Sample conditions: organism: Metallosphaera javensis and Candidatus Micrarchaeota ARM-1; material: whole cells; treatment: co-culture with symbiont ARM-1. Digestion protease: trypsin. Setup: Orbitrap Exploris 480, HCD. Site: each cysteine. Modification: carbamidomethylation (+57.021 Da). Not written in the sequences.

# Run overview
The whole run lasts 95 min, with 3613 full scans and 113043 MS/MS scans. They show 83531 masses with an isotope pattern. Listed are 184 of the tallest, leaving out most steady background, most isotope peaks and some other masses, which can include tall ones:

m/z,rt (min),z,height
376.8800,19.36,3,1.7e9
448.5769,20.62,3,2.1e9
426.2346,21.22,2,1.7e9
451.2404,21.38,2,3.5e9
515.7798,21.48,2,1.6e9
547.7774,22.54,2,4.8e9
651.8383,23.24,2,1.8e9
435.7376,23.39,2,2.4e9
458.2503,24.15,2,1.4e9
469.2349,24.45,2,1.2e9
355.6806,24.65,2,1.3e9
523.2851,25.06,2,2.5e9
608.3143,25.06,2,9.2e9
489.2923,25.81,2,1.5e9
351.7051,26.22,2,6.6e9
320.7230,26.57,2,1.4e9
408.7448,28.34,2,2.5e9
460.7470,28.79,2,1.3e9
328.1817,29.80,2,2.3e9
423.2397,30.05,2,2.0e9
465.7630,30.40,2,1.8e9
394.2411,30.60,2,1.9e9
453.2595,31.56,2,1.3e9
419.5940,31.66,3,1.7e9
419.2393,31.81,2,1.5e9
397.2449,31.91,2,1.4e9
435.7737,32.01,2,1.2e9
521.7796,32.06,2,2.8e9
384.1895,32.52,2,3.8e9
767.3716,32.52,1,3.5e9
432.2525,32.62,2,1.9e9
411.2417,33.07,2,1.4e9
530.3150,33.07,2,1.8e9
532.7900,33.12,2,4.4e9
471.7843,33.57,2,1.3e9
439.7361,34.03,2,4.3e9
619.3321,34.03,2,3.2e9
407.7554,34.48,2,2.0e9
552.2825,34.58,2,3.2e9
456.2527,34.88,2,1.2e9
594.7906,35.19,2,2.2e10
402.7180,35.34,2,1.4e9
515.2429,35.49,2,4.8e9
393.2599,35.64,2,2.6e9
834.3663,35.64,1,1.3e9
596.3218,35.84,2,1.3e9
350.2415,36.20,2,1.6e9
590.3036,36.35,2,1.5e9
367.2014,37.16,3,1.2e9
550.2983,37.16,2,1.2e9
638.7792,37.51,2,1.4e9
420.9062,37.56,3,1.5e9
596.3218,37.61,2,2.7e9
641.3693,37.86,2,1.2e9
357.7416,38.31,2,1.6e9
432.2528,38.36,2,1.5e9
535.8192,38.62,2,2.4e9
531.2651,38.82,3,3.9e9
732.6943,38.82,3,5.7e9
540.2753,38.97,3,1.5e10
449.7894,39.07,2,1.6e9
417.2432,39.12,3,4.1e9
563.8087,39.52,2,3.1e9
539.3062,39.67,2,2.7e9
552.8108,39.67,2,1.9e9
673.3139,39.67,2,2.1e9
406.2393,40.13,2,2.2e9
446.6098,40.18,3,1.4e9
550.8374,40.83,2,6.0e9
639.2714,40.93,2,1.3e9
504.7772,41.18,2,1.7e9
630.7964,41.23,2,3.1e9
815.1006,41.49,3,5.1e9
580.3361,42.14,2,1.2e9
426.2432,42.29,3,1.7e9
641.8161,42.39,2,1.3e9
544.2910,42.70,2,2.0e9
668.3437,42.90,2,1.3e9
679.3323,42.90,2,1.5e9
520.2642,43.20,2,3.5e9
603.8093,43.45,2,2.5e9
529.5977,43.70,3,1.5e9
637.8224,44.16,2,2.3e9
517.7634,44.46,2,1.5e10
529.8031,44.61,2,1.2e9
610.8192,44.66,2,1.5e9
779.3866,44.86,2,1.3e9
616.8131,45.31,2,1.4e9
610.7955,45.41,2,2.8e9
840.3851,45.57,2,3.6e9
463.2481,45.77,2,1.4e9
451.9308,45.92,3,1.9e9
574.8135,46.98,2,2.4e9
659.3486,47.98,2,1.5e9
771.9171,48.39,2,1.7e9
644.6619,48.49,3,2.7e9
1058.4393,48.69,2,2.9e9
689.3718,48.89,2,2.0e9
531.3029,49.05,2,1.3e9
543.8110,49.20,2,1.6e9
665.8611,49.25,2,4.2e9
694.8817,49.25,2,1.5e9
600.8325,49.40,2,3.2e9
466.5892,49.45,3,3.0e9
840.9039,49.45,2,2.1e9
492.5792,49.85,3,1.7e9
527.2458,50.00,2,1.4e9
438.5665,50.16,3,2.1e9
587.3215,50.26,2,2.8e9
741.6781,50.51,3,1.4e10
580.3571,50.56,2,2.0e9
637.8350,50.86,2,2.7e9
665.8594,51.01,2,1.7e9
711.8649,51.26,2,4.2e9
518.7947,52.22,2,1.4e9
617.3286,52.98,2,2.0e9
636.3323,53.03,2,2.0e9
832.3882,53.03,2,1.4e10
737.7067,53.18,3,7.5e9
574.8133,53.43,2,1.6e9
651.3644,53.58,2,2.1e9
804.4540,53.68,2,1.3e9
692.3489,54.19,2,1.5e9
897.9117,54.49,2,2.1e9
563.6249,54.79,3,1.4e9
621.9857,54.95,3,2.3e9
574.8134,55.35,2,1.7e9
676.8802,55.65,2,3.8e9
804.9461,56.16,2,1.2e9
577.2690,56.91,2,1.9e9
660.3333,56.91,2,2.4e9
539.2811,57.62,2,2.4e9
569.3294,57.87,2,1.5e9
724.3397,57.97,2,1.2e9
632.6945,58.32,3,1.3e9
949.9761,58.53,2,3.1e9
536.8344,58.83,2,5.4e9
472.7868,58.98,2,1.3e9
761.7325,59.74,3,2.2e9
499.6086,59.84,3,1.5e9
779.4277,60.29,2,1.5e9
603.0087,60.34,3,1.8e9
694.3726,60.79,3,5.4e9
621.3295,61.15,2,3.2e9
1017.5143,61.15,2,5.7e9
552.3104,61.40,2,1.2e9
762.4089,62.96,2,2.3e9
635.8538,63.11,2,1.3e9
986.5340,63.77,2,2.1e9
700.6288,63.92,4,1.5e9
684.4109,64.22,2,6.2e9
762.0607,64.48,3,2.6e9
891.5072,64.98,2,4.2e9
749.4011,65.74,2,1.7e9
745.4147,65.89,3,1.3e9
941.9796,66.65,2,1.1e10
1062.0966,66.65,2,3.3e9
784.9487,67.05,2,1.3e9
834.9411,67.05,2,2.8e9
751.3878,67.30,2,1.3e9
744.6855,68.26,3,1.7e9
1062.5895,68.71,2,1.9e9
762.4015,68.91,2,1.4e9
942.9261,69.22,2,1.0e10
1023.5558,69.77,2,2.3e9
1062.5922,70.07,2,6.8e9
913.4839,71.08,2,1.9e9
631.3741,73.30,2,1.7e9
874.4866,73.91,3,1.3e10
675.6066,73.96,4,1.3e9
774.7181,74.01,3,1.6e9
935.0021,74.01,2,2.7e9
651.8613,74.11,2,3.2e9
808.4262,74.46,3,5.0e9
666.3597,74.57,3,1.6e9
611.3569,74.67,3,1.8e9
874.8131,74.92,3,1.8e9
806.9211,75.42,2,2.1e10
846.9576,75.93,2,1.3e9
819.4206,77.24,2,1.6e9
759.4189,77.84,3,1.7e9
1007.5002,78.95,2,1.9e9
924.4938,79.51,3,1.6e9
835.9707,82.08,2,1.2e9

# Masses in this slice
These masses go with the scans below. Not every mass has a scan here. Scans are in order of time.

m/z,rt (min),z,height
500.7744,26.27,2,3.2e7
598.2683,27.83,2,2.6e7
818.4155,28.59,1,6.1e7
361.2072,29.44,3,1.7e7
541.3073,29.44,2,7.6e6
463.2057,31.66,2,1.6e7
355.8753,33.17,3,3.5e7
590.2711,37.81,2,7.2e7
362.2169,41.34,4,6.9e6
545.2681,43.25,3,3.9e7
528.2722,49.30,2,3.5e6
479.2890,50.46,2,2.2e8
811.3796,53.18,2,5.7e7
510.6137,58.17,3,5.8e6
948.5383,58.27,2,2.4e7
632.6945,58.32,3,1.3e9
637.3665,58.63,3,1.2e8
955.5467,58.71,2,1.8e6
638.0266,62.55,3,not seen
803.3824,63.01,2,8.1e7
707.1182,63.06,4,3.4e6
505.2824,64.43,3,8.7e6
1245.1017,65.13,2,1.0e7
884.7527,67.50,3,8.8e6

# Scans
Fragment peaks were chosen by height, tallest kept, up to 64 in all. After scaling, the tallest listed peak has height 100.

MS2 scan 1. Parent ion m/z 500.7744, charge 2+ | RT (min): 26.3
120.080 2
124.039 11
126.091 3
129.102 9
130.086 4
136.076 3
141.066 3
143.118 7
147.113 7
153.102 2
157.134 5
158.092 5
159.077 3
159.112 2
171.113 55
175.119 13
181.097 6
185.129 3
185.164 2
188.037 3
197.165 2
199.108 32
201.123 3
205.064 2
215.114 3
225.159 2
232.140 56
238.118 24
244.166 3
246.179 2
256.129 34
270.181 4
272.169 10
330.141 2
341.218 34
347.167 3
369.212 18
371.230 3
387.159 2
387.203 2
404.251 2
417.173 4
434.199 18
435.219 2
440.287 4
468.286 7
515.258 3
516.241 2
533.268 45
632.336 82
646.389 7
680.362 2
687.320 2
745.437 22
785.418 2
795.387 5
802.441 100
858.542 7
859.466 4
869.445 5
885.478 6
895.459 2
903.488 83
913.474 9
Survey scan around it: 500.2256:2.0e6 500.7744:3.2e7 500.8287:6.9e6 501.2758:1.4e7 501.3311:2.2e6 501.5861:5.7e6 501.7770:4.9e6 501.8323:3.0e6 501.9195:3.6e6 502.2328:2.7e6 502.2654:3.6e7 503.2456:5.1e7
Identified fragments:
* 802.441 = y8
* 903.488 = y9
* 632.336 = y6
* 232.140 = y2
* 171.113 = a2
* 533.268 = y5
* 341.218 = a4
* 256.129 = b3
* 199.108 = b2
* 238.118 = b3-H2O
* 369.212 = b4
* 434.199 = y4
* 175.119 = y1
* 468.286 = b5
* 181.097 = b2-H2O
* 885.478 = y9-H2O
* 158.092 = y1-NH3
* 270.181 = internal GIV
* 440.287 = a5
* 417.173 = y4-NH3
* 141.066 = internal TG-H2O
* 347.167 = y3
* 515.258 = y5-H2O
* 215.114 = y2-NH3
* 371.230 = internal TGIV
* 159.077 = internal TG
* 516.241 = y5-NH3
* 330.141 = y3-NH3
* 785.418 = y8-NH3
Matches:
  PTGIVVSDGR, 0.99

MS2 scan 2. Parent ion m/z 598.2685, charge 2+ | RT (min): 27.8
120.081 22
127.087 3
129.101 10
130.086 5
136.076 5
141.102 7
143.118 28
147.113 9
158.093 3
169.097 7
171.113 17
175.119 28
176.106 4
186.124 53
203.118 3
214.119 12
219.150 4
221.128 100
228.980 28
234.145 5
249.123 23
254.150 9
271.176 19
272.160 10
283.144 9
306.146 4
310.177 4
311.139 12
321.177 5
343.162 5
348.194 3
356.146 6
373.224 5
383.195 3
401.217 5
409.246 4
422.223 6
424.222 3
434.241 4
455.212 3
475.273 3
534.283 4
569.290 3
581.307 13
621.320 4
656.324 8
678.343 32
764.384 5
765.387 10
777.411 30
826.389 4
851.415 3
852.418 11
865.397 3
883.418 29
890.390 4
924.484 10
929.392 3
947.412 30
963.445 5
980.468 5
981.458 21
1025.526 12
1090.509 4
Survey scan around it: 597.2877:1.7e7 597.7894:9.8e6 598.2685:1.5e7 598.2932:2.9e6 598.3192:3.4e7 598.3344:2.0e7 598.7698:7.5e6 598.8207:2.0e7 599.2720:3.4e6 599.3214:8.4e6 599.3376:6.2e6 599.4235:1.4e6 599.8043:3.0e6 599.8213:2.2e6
Identified fragments:
* 221.128 = a2
* 947.412 = y9
* 883.418 = y9-CH4SO
* 249.123 = b2
* 120.081 = immonium F
* 129.101 = y1-H2O
* 147.113 = y1
* 656.324 = y6
* 422.223 = y4
* 130.086 = y1-NH3
* 321.177 = y3
* 234.145 = y2
* 306.146 = b3
* 890.390 = y8
* 826.389 = y8-CH4SO
* 569.290 = y5
Matches:
  TFGSM[+15.9949]SFTSSK, 0.99
Probably mixed in: NVESPEEVYK, 2+, precursor 597.29. Ions: b2 214.119, y2 310.177, b3 343.162, y3 409.246, y6 764.384, y7 851.415

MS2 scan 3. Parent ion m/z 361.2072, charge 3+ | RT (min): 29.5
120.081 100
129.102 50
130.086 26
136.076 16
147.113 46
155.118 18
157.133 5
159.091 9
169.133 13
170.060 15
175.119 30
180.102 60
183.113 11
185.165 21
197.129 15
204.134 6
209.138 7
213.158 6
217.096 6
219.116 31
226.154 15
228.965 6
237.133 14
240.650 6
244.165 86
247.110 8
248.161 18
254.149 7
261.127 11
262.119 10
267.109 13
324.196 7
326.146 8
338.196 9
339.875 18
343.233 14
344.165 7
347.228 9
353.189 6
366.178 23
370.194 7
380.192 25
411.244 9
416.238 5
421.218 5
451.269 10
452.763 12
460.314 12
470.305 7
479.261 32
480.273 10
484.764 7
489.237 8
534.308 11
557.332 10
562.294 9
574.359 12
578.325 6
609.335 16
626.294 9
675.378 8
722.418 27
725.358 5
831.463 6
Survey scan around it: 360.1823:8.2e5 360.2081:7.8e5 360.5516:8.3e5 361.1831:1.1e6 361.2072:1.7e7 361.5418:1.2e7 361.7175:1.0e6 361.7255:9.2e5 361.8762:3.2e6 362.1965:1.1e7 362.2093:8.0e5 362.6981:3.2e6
Identified fragments:
* 244.165 = y2
* 129.102 = y1-H2O
* 147.113 = y1
* 479.261 = internal VLEH
* 722.418 = y6
* 130.086 = y1-NH3
* 380.192 = internal LEH
* 366.178 = internal EHV
* 339.875 = precursor-CH4SO^3
* 609.335 = y5
* 226.154 = y2-H2O
* 197.129 = b2-CH4SO
* 343.233 = y3
* 452.763 = y8-CH4SO^2
* 261.127 = b2
* 411.244 = y7^2
* 489.237 = internal M[+15.9949]VLE
* 675.378 = b6-CH4SO
* 370.194 = b6^2
* 484.764 = y8^2
* 240.650 = y4^2
Matches:
  LM[+15.9949]VLEHVPK, 0.99

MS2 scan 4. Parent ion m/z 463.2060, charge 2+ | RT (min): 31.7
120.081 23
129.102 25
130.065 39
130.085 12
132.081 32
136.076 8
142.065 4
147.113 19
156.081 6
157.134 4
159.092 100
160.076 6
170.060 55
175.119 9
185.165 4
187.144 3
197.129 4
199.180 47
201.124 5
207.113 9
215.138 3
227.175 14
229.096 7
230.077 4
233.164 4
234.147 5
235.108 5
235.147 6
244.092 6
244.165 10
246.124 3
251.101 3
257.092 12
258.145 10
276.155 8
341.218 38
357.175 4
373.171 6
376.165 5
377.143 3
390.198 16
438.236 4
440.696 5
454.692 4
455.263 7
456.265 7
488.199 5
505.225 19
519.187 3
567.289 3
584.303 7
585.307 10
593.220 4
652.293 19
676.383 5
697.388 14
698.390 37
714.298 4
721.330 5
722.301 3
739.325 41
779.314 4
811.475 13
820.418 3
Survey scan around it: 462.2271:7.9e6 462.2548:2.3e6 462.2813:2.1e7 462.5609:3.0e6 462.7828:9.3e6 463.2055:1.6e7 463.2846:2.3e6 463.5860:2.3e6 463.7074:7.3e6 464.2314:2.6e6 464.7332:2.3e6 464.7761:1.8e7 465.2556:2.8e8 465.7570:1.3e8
Identified fragments:
* 159.092 = immonium W
* 739.325 = y6
* 129.102 = y1-H2O
* 120.081 = immonium F
* 147.113 = y1
* 652.293 = y5
* 505.225 = y4
* 390.198 = y3
* 130.085 = y1-NH3
* 258.145 = y2-H2O
* 276.155 = y2
* 373.171 = y3-NH3
* 488.199 = y4-NH3
* 454.692 = precursor-NH3^2
* 377.143 = internal FDN
* 722.301 = y6-NH3
* 246.124 = a2
Matches:
  WSFDNEK, 0.99

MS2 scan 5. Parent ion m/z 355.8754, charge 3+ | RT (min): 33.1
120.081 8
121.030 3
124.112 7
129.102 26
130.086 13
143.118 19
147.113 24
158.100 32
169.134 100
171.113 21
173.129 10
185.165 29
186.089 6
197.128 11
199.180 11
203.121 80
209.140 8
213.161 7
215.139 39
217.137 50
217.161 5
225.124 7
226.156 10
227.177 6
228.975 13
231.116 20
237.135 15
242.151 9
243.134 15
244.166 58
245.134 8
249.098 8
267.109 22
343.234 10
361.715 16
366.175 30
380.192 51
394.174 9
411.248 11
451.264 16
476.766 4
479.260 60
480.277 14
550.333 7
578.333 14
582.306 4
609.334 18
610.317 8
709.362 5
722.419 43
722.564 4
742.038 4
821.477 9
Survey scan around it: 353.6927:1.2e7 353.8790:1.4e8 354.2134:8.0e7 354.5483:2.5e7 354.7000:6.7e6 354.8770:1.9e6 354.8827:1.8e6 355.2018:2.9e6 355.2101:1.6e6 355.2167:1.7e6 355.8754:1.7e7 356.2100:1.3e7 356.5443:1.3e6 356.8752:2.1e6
Compared with scan 3, this peptide measures about 16.00 Da lighter. The peaks in common include scan 3's y1, y2, y3, y5, y6 and y7^2. Moved by the same mass, divided by the ion's charge: that scan's b2 to 245.134, y8^2 to 476.766.
Identified fragments:
* 479.260 = internal VLEH
* 244.166 = y2
* 380.192 = internal LEH
* 217.137 = a2
* 722.419 = y6
* 366.175 = internal EHV
* 129.102 = y1-H2O
* 147.113 = y1
* 609.334 = y5
* 361.715 = y6^2
* 130.086 = y1-NH3
* 411.248 = y7^2
* 343.234 = y3
* 226.156 = y2-H2O
* 821.477 = y7
* 245.134 = b2
* 476.766 = y8^2
Matches:
  LMVLEHVPK, 0.99

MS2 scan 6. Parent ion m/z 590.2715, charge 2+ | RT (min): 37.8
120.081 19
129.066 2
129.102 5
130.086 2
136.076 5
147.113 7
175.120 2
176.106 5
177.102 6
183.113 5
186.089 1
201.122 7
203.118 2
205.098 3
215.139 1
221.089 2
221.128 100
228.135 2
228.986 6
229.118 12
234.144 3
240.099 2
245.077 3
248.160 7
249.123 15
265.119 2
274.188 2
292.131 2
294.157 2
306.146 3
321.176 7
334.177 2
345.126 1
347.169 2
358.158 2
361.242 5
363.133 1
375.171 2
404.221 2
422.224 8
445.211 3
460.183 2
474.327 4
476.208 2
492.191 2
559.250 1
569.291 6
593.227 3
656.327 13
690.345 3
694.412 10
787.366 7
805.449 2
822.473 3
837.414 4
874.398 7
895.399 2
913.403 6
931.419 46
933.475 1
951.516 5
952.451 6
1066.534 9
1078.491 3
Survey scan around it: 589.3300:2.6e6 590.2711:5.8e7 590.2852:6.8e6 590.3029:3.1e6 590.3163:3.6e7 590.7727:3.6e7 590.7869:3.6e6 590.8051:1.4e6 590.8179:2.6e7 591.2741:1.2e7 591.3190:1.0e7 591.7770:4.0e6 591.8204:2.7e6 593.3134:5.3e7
Relative to scan 2, the neutral mass is about 15.99 Da lighter. Recurring here: that scan's b2, b3, y1, y2, y3, y4, y5 and y6. Moved by the same mass: that scan's y8 to 874.398, y9 to 931.419.
Identified fragments:
* 221.128 = a2
* 931.419 = y9
* 120.081 = immonium F
* 249.123 = b2
* 656.327 = y6
* 422.224 = y4
* 874.398 = y8
* 321.176 = y3
* 147.113 = y1
* 787.366 = y7
* 569.291 = y5
* 177.102 = internal FG-CO
* 913.403 = y9-H2O
* 129.102 = y1-H2O
* 205.098 = internal FG
* 1078.491 = y10
* 306.146 = b3
* 234.144 = y2
* 130.086 = y1-NH3
* 292.131 = internal FGS
* 375.171 = b4-H2O
* 363.133 = internal GSMS
Matches:
  TFGSMSFTSSK, 0.99

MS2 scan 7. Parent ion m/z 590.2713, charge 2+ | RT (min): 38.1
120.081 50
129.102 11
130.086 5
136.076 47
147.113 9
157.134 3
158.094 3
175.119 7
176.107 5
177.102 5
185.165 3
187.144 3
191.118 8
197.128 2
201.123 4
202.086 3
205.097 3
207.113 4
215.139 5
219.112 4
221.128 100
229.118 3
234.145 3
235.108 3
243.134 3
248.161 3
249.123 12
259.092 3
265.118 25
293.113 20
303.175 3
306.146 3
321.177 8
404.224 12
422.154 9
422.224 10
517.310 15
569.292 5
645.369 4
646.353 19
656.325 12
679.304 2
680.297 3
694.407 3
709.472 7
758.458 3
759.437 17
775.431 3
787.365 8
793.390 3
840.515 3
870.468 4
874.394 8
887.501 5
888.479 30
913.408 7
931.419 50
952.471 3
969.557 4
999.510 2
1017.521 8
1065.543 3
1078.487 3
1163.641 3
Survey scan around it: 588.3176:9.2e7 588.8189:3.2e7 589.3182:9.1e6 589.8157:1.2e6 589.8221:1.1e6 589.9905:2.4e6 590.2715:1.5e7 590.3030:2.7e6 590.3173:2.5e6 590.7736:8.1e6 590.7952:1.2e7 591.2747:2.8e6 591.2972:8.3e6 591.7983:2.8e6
Same precursor as scan 6 and at about the same time. The peaks in common include scan 6's y3, y4, y5, y6, y7, y8, y9 and y10.
Identified fragments:
* 221.128 = a2
* 120.081 = immonium F
* 931.419 = y9
* 249.123 = b2
* 656.325 = y6
* 129.102 = y1-H2O
* 422.224 = y4
* 147.113 = y1
* 321.177 = y3
* 874.394 = y8
* 787.365 = y7
* 913.408 = y9-H2O
* 569.292 = y5
* 177.102 = internal FG-CO
* 130.086 = y1-NH3
* 207.113 = internal SF-CO
* 306.146 = b3
* 234.145 = y2
* 205.097 = internal FG
* 235.108 = internal SF
* 1078.487 = y10
Matches:
  TFGSMSFTSSK, 0.99
Probably mixed in: YEELQITAGR, 2+, precursor 590.30. Ions: y1 175.119, b2 293.113, y3 303.175, y4 404.224, b3 422.154, y5 517.310, y6 645.369

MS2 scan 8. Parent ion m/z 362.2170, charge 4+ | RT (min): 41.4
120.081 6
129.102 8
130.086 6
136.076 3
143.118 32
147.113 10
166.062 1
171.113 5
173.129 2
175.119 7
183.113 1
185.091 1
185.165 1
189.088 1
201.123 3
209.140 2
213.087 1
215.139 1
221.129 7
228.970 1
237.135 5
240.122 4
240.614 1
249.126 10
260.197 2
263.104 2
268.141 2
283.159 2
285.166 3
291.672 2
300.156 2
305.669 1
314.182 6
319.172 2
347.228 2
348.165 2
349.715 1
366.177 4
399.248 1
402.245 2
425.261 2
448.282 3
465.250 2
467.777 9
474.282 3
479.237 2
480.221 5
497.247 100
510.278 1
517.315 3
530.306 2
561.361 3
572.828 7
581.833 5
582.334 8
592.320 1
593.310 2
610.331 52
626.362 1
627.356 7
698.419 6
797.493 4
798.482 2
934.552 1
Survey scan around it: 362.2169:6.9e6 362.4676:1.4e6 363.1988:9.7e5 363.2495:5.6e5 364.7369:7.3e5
Identified fragments:
* 143.118 = a2
* 147.113 = y1
* 467.777 = y8^2
* 129.102 = y1-H2O
* 572.828 = y10-H2O^2
* 698.419 = y6
* 130.086 = y1-NH3
* 171.113 = b2
* 581.833 = y10^2
* 797.493 = y7
* 366.177 = internal EVH
* 448.282 = y4
* 517.315 = y9^2
* 561.361 = y5
* 348.165 = internal EVH-H2O
* 347.228 = y3
* 260.197 = y2
* 465.250 = internal EVHV
* 300.156 = internal GLE
* 934.552 = y8
* 399.248 = y7^2
* 349.715 = y6^2
Matches:
  IGLEVHVHLTSLK, 0.99

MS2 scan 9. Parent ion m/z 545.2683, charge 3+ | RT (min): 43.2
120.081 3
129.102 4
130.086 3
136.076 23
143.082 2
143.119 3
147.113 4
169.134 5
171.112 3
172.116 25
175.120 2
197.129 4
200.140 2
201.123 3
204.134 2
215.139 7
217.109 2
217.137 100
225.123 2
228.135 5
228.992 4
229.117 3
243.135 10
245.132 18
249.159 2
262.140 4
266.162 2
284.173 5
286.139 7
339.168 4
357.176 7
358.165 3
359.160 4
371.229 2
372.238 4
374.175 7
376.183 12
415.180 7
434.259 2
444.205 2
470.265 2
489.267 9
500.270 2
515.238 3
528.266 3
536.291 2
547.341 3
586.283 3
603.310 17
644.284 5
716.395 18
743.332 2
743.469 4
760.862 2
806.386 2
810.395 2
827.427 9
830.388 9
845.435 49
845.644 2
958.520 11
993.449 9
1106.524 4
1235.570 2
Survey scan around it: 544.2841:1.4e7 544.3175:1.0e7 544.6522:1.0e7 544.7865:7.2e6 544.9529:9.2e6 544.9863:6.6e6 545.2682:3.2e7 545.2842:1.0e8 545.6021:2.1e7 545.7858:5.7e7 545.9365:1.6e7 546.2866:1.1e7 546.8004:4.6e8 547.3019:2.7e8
Identified fragments:
* 136.076 = immonium Y
* 286.139 = b3
* 644.284 = y5
* 284.173 = y2
* 1106.524 = y9
* 129.102 = y1-H2O
* 147.113 = y1
* 143.119 = a2
* 515.238 = y4
* 171.112 = b2
* 130.086 = y1-NH3
* 528.266 = b5
* 266.162 = y2-H2O
* 444.205 = y3
* 1235.570 = y10
* 760.862 = y13^2
* 500.270 = a5
Matches:
  IGDLEVYSLEACHK, 0.90

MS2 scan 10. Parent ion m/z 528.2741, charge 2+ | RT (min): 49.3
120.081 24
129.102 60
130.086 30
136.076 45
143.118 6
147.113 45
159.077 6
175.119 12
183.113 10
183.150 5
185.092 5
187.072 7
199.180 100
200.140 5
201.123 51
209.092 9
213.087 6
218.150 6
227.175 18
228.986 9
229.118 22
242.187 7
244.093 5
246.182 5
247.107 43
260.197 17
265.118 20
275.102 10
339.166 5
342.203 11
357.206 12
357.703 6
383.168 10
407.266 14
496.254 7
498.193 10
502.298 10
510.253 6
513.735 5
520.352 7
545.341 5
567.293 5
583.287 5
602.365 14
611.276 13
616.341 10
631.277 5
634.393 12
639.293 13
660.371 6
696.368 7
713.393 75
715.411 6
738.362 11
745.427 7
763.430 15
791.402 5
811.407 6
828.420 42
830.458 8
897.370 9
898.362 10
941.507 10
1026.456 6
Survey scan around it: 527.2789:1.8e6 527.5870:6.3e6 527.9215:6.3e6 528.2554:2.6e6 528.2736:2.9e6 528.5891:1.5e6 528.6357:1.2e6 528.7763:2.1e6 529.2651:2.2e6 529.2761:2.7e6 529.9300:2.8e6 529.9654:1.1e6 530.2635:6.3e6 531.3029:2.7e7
Identified fragments:
* 129.102 = y1-H2O
* 136.076 = immonium Y
* 147.113 = y1
* 130.086 = y1-NH3
* 120.081 = immonium F
* 265.118 = a2
* 260.197 = y2
* 763.430 = y6
* 407.266 = y3
* 634.393 = y5
* 275.102 = b2-H2O
* 745.427 = y6-H2O
* 520.352 = y4
* 242.187 = y2-H2O
* 631.277 = b5-H2O
Matches:
  EYENLFLK, 0.98

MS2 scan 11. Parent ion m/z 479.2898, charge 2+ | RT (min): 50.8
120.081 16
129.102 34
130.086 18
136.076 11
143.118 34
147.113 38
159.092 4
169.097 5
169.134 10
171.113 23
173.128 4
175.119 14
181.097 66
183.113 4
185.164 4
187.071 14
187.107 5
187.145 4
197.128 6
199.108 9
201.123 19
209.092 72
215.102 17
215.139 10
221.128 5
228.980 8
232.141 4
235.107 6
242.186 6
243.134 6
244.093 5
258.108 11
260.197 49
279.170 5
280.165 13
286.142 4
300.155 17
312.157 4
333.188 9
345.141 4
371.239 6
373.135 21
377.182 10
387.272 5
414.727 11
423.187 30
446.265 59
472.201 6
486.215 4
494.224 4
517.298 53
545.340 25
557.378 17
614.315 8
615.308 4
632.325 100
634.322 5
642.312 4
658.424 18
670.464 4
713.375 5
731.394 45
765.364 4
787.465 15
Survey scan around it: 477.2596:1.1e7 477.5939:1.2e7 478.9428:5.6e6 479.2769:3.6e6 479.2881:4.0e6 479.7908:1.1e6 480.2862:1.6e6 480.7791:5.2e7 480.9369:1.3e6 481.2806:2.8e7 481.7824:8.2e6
Identified fragments:
* 143.118 = a2
* 545.340 = y5
* 171.113 = b2
* 658.424 = y6
* 300.155 = b3
* 787.465 = y7
* 175.119 = y1
* 333.188 = y3
* 232.141 = y2
Matches:
  GLELVLTGR, 0.99

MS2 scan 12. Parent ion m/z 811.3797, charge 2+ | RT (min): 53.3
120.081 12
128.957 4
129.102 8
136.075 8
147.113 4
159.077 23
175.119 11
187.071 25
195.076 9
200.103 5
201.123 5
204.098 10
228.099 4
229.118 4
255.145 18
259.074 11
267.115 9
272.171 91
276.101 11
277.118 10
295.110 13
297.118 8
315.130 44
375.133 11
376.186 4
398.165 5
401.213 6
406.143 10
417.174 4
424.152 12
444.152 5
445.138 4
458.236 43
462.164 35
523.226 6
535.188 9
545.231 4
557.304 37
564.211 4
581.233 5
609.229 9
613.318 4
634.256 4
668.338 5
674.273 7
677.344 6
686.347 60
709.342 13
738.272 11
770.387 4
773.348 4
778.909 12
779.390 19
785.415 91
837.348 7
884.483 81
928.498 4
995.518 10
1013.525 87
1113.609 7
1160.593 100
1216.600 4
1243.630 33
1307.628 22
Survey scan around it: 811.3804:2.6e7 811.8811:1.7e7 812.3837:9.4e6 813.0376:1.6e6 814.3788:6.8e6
Identified fragments:
* 1160.593 = y10
* 272.171 = y2
* 785.415 = y7
* 1013.525 = y9
* 884.483 = y8
* 686.347 = y6
* 315.130 = b3
* 458.236 = y4
* 557.304 = y5
* 462.164 = b4
* 1243.630 = y11-CH4SO
* 187.071 = b2
* 159.077 = a2
* 1307.628 = y11
* 255.145 = y2-NH3
* 709.342 = y12-H2O^2
* 295.110 = internal M[+15.9949]F
* 120.081 = immonium F
* 424.152 = internal M[+15.9949]FE
* 276.101 = internal QM[+15.9949]
* 738.272 = b6
* 175.119 = y1
* 406.143 = internal M[+15.9949]FE-H2O
* 995.518 = y9-H2O
* 277.118 = internal FE
* 267.115 = internal M[+15.9949]F-CO
* 609.229 = b5
* 297.118 = b3-H2O
* 837.348 = b7
* 674.273 = b6-CH4SO
* 401.213 = y3
* 398.165 = b4-CH4SO
* 200.103 = internal AQ
* 444.152 = b4-H2O
* 668.338 = y6-H2O
* 201.123 = internal EV-CO
* 445.138 = b4-NH3
* 773.348 = b7-CH4SO
* 376.186 = internal FEV
* 229.118 = internal EV
* 545.231 = b5-CH4SO
Matches:
  DAQM[+15.9949]FEVVEVGEPR, 0.99

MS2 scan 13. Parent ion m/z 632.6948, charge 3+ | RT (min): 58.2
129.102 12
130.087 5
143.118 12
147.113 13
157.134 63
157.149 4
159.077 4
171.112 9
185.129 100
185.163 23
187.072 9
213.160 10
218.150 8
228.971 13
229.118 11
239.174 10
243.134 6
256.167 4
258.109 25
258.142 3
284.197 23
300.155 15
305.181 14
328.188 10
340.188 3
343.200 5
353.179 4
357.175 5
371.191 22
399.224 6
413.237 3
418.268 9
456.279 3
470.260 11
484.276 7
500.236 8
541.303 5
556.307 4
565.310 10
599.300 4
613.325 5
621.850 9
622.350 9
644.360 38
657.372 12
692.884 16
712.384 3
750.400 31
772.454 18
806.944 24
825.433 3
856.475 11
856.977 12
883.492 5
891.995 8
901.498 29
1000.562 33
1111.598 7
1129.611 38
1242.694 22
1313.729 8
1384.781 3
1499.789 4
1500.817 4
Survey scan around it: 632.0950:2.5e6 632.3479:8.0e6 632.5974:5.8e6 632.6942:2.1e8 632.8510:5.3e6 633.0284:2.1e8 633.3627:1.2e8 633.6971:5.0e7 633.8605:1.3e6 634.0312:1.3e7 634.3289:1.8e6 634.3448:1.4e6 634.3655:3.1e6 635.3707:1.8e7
Identified fragments:
* 185.129 = b2
* 157.134 = a2
* 1129.611 = y10
* 644.360 = y6
* 1000.562 = y9
* 750.400 = y14^2
* 901.498 = y8
* 258.109 = internal DAA
* 806.944 = y15^2
* 185.163 = internal VL-CO
* 284.197 = b3
* 1242.694 = y11
* 371.191 = internal LDAA
* 772.454 = y7
* 692.884 = y13^2
* 300.155 = internal LDA
* 305.181 = y3
* 147.113 = y1
* 657.372 = y12^2
* 856.977 = y16^2+i
* 129.102 = y1-H2O
* 143.118 = internal AV-CO
* 856.475 = y16^2
* 229.118 = internal LD
* 565.310 = y10^2
* 328.188 = internal VLD
* 213.160 = internal VL
* 622.350 = y11^2+i
* 621.850 = y11^2
* 418.268 = y4
* 171.112 = internal AV
* 187.072 = internal DA
* 1313.729 = y12
* 891.995 = y17^2
* 218.150 = y2
* 1111.598 = y10-H2O
* 399.224 = internal AVLD
* 243.134 = internal LE
* 130.087 = y1-NH3
* 883.492 = y8-H2O
* 159.077 = internal SA
* 256.167 = internal AAL
* 556.307 = y10-H2O^2
* 1499.789 = y14
* 1384.781 = y13
* 340.188 = internal PEI
* 413.237 = internal ALEV
Matches:
  IAVLDAALEVEKPEISAK, 0.99

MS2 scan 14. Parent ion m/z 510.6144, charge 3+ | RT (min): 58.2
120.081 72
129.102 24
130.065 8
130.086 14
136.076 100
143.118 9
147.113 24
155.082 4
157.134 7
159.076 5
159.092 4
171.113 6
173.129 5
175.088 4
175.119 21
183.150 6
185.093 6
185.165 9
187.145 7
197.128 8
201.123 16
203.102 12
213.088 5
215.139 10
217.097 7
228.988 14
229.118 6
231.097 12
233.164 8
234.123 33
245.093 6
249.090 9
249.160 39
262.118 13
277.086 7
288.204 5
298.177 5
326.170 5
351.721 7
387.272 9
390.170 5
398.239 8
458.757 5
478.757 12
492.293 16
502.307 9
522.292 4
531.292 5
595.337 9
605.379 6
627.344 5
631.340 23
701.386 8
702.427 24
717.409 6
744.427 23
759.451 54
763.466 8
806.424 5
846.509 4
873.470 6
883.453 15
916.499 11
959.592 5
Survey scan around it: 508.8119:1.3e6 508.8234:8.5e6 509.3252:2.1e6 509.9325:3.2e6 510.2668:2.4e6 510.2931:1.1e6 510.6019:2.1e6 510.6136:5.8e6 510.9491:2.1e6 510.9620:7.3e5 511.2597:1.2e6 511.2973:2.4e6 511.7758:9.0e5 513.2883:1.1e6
Identified fragments:
* 136.076 = immonium Y
* 120.081 = immonium F
* 249.160 = a2
* 129.102 = y1-H2O
* 147.113 = y1
* 130.086 = y1-NH3
* 502.307 = internal LM[+15.9949]LK
* 763.466 = y6
* 959.592 = y8-CH4SO
* 390.170 = internal ELM[+15.9949]
* 627.344 = y10^2
* 846.509 = y7-CH4SO
* 522.292 = y4
Matches:
  YITELM[+15.9949]LKDFIK, 0.90

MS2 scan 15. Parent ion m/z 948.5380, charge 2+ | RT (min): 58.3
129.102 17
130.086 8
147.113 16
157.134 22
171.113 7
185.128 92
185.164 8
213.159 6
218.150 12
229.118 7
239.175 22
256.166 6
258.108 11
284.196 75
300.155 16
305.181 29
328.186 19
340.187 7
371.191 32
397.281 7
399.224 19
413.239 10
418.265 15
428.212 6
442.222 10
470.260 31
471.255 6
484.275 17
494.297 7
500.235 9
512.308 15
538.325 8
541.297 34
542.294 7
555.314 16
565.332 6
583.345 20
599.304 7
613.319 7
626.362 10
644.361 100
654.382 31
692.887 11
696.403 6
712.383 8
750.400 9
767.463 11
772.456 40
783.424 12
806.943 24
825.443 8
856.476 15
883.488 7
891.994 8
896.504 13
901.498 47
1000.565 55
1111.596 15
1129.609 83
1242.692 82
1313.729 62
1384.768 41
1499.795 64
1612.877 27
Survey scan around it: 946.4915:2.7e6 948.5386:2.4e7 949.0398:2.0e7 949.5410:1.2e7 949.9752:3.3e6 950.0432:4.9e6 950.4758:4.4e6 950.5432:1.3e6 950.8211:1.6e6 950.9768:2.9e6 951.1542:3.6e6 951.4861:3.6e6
Same neutral mass as scan 13, in a different charge state and at about the same time. The peaks in common include scan 13's y12, y13, y13^2, y14, y14^2, y15^2, y16^2 and y17^2.
Identified fragments:
* 644.361 = y6
* 185.128 = b2
* 1129.609 = y10
* 1242.692 = y11
* 284.196 = b3
* 1499.795 = y14
* 1313.729 = y12
* 1000.565 = y9
* 901.498 = y8
* 1384.768 = y13
* 772.456 = y7
* 371.191 = internal LDAA
* 654.382 = b7
* 305.181 = y3
* 1612.877 = y15
* 806.943 = y15^2
* 157.134 = a2
* 583.345 = b6
* 399.224 = internal AVLD
* 328.186 = internal VLD
* 129.102 = y1-H2O
* 147.113 = y1
* 300.155 = internal LDA
* 856.476 = y16^2
* 418.265 = y4
* 512.308 = b5
* 1111.596 = y10-H2O
* 896.504 = b9
* 218.150 = y2
* 692.887 = y13^2
* 767.463 = b8
* 258.108 = internal DAA
* 413.239 = internal ALEV
* 750.400 = y14^2
* 130.086 = y1-NH3
* 891.994 = y17^2
* 185.164 = internal VL-CO
* 397.281 = b4
* 171.113 = internal AV
* 883.488 = y8-H2O
* 494.297 = b5-H2O
* 340.187 = internal PEI
* 229.118 = internal LD
* 213.159 = internal VL
* 256.166 = internal AAL
* 565.332 = b6-H2O
Matches:
  IAVLDAALEVEKPEISAK, 0.99

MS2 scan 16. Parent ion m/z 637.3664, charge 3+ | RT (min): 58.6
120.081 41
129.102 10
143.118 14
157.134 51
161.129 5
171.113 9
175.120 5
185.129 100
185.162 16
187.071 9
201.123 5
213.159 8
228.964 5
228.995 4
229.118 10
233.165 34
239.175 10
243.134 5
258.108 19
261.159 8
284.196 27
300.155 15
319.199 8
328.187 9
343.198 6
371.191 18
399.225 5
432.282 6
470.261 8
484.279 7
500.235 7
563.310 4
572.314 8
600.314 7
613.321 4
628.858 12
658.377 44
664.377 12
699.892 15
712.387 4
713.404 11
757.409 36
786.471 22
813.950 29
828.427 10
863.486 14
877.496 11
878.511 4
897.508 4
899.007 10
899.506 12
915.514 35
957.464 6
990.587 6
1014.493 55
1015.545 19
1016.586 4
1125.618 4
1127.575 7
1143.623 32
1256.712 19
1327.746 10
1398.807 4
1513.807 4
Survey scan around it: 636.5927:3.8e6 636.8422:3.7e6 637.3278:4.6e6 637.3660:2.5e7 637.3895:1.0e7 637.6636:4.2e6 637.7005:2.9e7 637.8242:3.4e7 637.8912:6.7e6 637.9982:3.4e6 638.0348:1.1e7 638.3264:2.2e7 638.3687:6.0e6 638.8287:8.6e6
Identified fragments: none made
Matches: not identified

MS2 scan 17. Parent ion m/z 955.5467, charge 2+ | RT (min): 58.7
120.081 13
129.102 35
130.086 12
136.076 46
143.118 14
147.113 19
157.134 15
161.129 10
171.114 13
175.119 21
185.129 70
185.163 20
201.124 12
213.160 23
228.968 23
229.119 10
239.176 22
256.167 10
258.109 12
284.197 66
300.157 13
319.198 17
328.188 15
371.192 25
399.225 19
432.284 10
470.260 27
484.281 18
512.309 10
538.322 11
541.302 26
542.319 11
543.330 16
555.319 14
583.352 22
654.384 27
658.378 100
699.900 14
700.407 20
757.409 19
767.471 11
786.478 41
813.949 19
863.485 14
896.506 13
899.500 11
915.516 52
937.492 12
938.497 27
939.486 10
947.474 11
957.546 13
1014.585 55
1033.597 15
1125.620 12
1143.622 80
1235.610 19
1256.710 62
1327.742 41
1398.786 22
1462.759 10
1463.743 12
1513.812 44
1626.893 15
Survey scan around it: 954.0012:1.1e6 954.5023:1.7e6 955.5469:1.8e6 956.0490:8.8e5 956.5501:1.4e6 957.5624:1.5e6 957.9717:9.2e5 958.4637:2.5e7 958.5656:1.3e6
Identified fragments: none made
Matches: unknown

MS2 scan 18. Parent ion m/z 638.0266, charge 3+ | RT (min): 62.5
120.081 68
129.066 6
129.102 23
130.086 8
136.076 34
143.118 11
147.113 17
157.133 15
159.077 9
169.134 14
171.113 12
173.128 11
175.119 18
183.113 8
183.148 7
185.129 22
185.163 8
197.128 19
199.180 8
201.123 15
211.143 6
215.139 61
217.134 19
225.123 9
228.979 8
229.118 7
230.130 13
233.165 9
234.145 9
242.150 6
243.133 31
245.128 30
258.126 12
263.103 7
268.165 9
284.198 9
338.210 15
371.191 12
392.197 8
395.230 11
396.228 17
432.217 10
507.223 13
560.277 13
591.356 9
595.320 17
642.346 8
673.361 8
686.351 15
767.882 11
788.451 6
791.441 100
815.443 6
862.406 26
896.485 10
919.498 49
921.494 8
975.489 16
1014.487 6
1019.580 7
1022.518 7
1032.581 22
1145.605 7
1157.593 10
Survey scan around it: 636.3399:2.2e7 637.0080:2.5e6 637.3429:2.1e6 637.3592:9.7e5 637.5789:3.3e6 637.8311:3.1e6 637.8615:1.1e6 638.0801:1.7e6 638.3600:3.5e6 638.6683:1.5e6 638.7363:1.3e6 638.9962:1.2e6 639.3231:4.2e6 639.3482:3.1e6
Identified fragments:
* 129.102 = y1-H2O
* 185.129 = b2
* 147.113 = y1
* 157.133 = a2
* 201.123 = y2-NH3
* 284.198 = b3
* 642.346 = y6-H2O
* 130.086 = y1-NH3
* 1145.605 = y10
* 788.451 = y7
Matches:
  IAVLDAALEVEKP[+15.9949]EISAK, 0.30
  none of these, 0.70

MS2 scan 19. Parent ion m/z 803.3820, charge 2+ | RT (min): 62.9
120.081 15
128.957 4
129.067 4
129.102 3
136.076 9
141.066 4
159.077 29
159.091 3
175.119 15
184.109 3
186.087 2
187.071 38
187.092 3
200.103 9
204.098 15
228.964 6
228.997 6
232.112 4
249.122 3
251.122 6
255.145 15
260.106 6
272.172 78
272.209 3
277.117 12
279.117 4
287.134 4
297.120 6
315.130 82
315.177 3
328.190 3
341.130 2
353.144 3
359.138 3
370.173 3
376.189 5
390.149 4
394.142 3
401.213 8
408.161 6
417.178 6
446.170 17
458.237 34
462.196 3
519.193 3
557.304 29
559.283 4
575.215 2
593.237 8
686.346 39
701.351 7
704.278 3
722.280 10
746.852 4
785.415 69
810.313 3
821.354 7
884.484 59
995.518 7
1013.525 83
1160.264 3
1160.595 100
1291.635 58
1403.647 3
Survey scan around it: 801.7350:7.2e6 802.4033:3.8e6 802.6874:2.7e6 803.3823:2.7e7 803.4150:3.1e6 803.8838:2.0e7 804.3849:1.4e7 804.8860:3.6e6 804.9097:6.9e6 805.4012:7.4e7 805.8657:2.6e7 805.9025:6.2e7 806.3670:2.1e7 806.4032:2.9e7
Against scan 12, this peptide measures about 16.00 Da lighter. Recurring here: that scan's y3, y4, y5, y6, y7, y8, y9 and y10. Moved by the same mass: that scan's b4 to 446.170, b5 to 593.237, b6 to 722.280, b7 to 821.354, y11 to 1291.635.
Identified fragments:
* 1160.595 = y10
* 1013.525 = y9
* 315.130 = b3
* 272.172 = y2
* 785.415 = y7
* 884.484 = y8
* 1291.635 = y11
* 686.346 = y6
* 187.071 = b2
* 458.237 = y4
* 557.304 = y5
* 159.077 = a2
* 446.170 = b4
* 175.119 = y1
* 120.081 = immonium F
* 255.145 = y2-NH3
* 277.117 = internal FE
* 722.280 = b6
* 200.103 = internal AQ
* 593.237 = b5
* 401.213 = y3
* 821.354 = b7
* 995.518 = y9-H2O
* 701.351 = y12-H2O^2
* 260.106 = internal QM
* 408.161 = internal MFE
* 297.120 = b3-H2O
* 251.122 = internal MF-CO
* 376.189 = internal FEV
* 390.149 = internal MFE-H2O
* 279.117 = internal MF
* 232.112 = internal QM-CO
* 287.134 = a3
* 249.122 = internal FE-CO
Matches:
  DAQMFEVVEVGEPR, 0.99

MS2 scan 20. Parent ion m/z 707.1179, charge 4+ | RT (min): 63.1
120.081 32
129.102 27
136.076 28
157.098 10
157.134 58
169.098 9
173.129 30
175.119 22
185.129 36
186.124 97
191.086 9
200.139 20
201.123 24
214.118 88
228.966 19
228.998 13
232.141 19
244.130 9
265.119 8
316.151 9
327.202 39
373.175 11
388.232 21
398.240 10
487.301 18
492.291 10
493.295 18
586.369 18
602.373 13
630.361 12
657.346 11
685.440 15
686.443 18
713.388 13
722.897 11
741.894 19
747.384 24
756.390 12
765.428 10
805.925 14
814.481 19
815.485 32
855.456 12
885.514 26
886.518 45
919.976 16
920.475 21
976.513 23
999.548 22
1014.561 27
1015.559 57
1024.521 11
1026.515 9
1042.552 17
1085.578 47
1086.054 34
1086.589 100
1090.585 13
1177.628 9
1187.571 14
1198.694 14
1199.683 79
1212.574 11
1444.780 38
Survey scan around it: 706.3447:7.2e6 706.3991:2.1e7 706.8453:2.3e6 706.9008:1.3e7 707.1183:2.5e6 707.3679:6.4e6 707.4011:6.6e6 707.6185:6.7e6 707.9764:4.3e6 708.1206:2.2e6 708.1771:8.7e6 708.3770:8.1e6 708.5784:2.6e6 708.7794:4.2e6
Identified fragments:
* 157.134 = a2
* 1444.780 = y13
* 185.129 = b2
* 136.076 = immonium Y
* 976.513 = y18^2
* 175.119 = y1
* 920.475 = y17^2+i
* 200.139 = y3-NH3^2
* 919.976 = y17^2
* 602.373 = y5
* 1090.585 = y9
* 855.456 = y16^2
* 722.897 = y13^2
* 765.428 = y6
* 1177.628 = y10
Matches:
  ALSDLGVSMIEAGHPAVSPDIYEGIKR, 0.90
Probably mixed in: NVLAEAEVVVGVGR, 2+, precursor 706.40. Ions: b2 214.118, y2 232.141, b3 327.202, y4 388.232, b4 398.240, y5 487.301, y6 586.369, y7 685.440, y8 814.481, y9 885.514, y10 1014.561

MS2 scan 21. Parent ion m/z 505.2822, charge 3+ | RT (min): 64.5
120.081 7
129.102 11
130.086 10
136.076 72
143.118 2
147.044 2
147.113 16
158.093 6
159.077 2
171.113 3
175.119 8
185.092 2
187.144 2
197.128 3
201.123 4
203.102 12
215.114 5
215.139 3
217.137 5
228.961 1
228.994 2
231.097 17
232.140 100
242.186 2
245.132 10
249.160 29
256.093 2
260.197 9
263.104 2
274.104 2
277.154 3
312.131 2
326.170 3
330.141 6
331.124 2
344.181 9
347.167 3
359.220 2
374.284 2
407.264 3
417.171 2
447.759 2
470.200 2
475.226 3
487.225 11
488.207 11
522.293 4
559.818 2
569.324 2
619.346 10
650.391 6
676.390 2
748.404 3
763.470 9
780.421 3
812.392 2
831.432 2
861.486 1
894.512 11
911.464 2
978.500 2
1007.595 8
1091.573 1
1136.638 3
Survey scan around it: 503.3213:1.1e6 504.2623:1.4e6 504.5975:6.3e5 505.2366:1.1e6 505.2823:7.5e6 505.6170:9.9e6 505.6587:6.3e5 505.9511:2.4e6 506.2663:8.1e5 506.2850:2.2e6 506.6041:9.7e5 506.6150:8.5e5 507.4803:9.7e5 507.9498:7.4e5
Compared with scan 14, the neutral mass is about 16.00 Da lighter. Recurring here: that scan's y1, y4 and y6. Moved by the same mass, divided by the ion's charge: that scan's y10^2 to 619.346.
Identified fragments:
* 136.076 = immonium Y
* 249.160 = a2
* 231.097 = internal TE
* 147.113 = y1
* 203.102 = internal TE-CO
* 129.102 = y1-H2O
* 894.512 = y7
* 245.132 = internal LM
* 619.346 = y10^2
* 130.086 = y1-NH3
* 763.470 = y6
* 344.181 = internal ITE
* 260.197 = y2
* 1007.595 = y8
* 120.081 = immonium F
* 650.391 = y5
* 217.137 = internal LM-CO
* 522.293 = y4
* 475.226 = internal TELM
* 215.139 = internal IT
* 407.264 = y3
* 277.154 = b2
* 1136.638 = y9
* 197.128 = internal IT-H2O
* 326.170 = internal ITE-H2O
* 187.144 = internal IT-CO
* 242.186 = y2-H2O
* 447.759 = y7^2
* 559.818 = y9-H2O^2
* 263.104 = internal DF
Matches:
  YITELMLKDFIK, 0.99

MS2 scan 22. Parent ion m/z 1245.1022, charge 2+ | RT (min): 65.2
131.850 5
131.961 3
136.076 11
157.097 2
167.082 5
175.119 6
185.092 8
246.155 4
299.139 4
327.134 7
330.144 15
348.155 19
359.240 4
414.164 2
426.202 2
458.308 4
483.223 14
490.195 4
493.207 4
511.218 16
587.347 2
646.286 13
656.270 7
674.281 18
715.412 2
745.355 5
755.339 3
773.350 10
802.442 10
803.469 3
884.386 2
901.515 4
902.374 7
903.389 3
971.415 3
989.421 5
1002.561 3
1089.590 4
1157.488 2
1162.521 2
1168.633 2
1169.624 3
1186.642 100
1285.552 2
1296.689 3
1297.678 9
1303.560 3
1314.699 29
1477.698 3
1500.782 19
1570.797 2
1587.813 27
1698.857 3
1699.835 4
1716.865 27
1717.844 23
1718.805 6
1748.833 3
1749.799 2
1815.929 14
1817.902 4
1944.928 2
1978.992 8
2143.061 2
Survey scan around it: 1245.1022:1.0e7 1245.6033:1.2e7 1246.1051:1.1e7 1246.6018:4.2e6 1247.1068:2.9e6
Identified fragments:
* 1186.642 = y11
* 1314.699 = y12
* 1587.813 = y14
* 1716.865 = y15
* 1500.782 = y13
* 348.155 = b3
* 674.281 = b5
* 511.218 = b4
* 330.144 = b3-H2O
* 1815.929 = y16
* 483.223 = a4
* 646.286 = a5
* 136.076 = immonium Y
* 802.442 = y7
* 773.350 = b6
* 1297.678 = y12-NH3
* 185.092 = b2
* 1978.992 = y17
* 656.270 = b5-H2O
* 327.134 = internal YY
* 175.119 = y1
* 989.421 = b8
* 167.082 = b2-H2O
* 745.355 = a6
* 458.308 = y4
* 299.139 = internal YY-CO
* 1089.590 = y10
* 493.207 = b4-H2O
* 246.155 = y2
* 359.240 = y3
* 1699.835 = y15-NH3
* 490.195 = internal YYY
* 901.515 = y8
* 1169.624 = y11-NH3
* 971.415 = b8-H2O
* 1296.689 = y12-H2O
* 755.339 = b6-H2O
* 1303.560 = b10
* 1698.857 = y15-H2O
* 1002.561 = y9
* 1168.633 = y11-H2O
* 1157.488 = b9-H2O
* 414.164 = internal SYY
* 426.202 = internal YYV
* 1570.797 = y14-NH3
* 1285.552 = b10-H2O
* 884.386 = b7-H2O
* 715.412 = y6
* 157.097 = a2
* 587.347 = y5
Matches:
  PSYYYVESWQPSTVSQEVIAR, 0.99

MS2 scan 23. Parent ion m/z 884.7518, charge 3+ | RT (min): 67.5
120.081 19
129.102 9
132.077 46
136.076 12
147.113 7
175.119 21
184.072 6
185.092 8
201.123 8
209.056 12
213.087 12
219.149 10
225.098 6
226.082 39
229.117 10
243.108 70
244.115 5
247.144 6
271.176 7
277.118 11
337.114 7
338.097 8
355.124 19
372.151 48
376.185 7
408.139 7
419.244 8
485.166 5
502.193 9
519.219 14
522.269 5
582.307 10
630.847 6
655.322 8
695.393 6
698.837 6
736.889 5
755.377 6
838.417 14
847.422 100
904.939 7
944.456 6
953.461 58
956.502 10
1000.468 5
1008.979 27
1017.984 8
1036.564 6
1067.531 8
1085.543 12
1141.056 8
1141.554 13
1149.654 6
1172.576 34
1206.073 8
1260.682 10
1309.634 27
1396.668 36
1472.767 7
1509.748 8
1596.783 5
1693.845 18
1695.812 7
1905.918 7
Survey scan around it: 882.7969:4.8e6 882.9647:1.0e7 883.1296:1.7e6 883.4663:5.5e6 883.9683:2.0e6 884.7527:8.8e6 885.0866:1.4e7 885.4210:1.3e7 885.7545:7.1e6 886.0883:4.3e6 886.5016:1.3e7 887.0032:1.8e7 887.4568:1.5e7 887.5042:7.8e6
Identified fragments:
* 847.422 = y14^2
* 243.108 = b2
* 953.461 = y16^2
* 372.151 = b3
* 226.082 = b2-NH3
* 1396.668 = y11
* 1172.576 = y9
* 1008.979 = y17-H2O^2
* 1309.634 = y10
* 175.119 = y1
* 120.081 = immonium F
* 355.124 = b3-NH3
* 1693.845 = y14
* 838.417 = y14-H2O^2
* 519.219 = b4
* 1141.554 = y19^2+i
* 1085.543 = y8
* 213.087 = internal PD
* 136.076 = immonium Y
* 277.118 = internal EF
* 956.502 = y7
* 219.149 = internal FV-CO
* 229.117 = internal VE
* 582.307 = y4
* 502.193 = b4-NH3
* 1017.984 = y17^2
* 419.244 = y3
* 1509.748 = y12
* 201.123 = internal SL
* 655.322 = y10^2
* 185.092 = internal PS
* 1141.056 = y19^2
* 271.176 = y2-NH3
* 376.185 = internal EFV
* 1905.918 = y16
* 904.939 = y15^2
* 944.456 = y16-H2O^2
* 695.393 = y5
* 698.837 = y11^2
* 225.098 = b2-H2O
* 755.377 = y12^2
* 247.144 = internal FV
* 1596.783 = y13
* 522.269 = internal PSLSH
Matches:
  NQEFVEPDPSLSHSENFLYMIR, 0.99

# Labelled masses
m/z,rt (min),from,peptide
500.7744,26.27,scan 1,PTGIVVSDGR
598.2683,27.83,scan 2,TFGSM[+15.9949]SFTSSK
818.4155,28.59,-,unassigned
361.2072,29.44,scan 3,LM[+15.9949]VLEHVPK
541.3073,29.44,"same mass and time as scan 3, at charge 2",LM[+15.9949]VLEHVPK
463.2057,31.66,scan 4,WSFDNEK
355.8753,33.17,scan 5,LMVLEHVPK
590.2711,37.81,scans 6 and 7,TFGSMSFTSSK
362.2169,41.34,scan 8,IGLEVHVHLTSLK
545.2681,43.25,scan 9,IGDLEVYSLEACHK
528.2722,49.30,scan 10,EYENLFLK
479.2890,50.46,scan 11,GLELVLTGR
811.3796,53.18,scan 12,DAQM[+15.9949]FEVVEVGEPR
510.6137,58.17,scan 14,YITELM[+15.9949]LKDFIK
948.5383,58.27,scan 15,IAVLDAALEVEKPEISAK
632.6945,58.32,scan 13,IAVLDAALEVEKPEISAK
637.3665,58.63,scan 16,unassigned
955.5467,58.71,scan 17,unassigned
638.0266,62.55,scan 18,IAVLDAALEVEKP[+15.9949]EISAK (only a guess)
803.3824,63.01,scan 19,DAQMFEVVEVGEPR
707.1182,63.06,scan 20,ALSDLGVSMIEAGHPAVSPDIYEGIKR
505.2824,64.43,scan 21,YITELMLKDFIK
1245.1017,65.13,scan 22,PSYYYVESWQPSTVSQEVIAR
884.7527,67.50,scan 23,NQEFVEPDPSLSHSENFLYMIR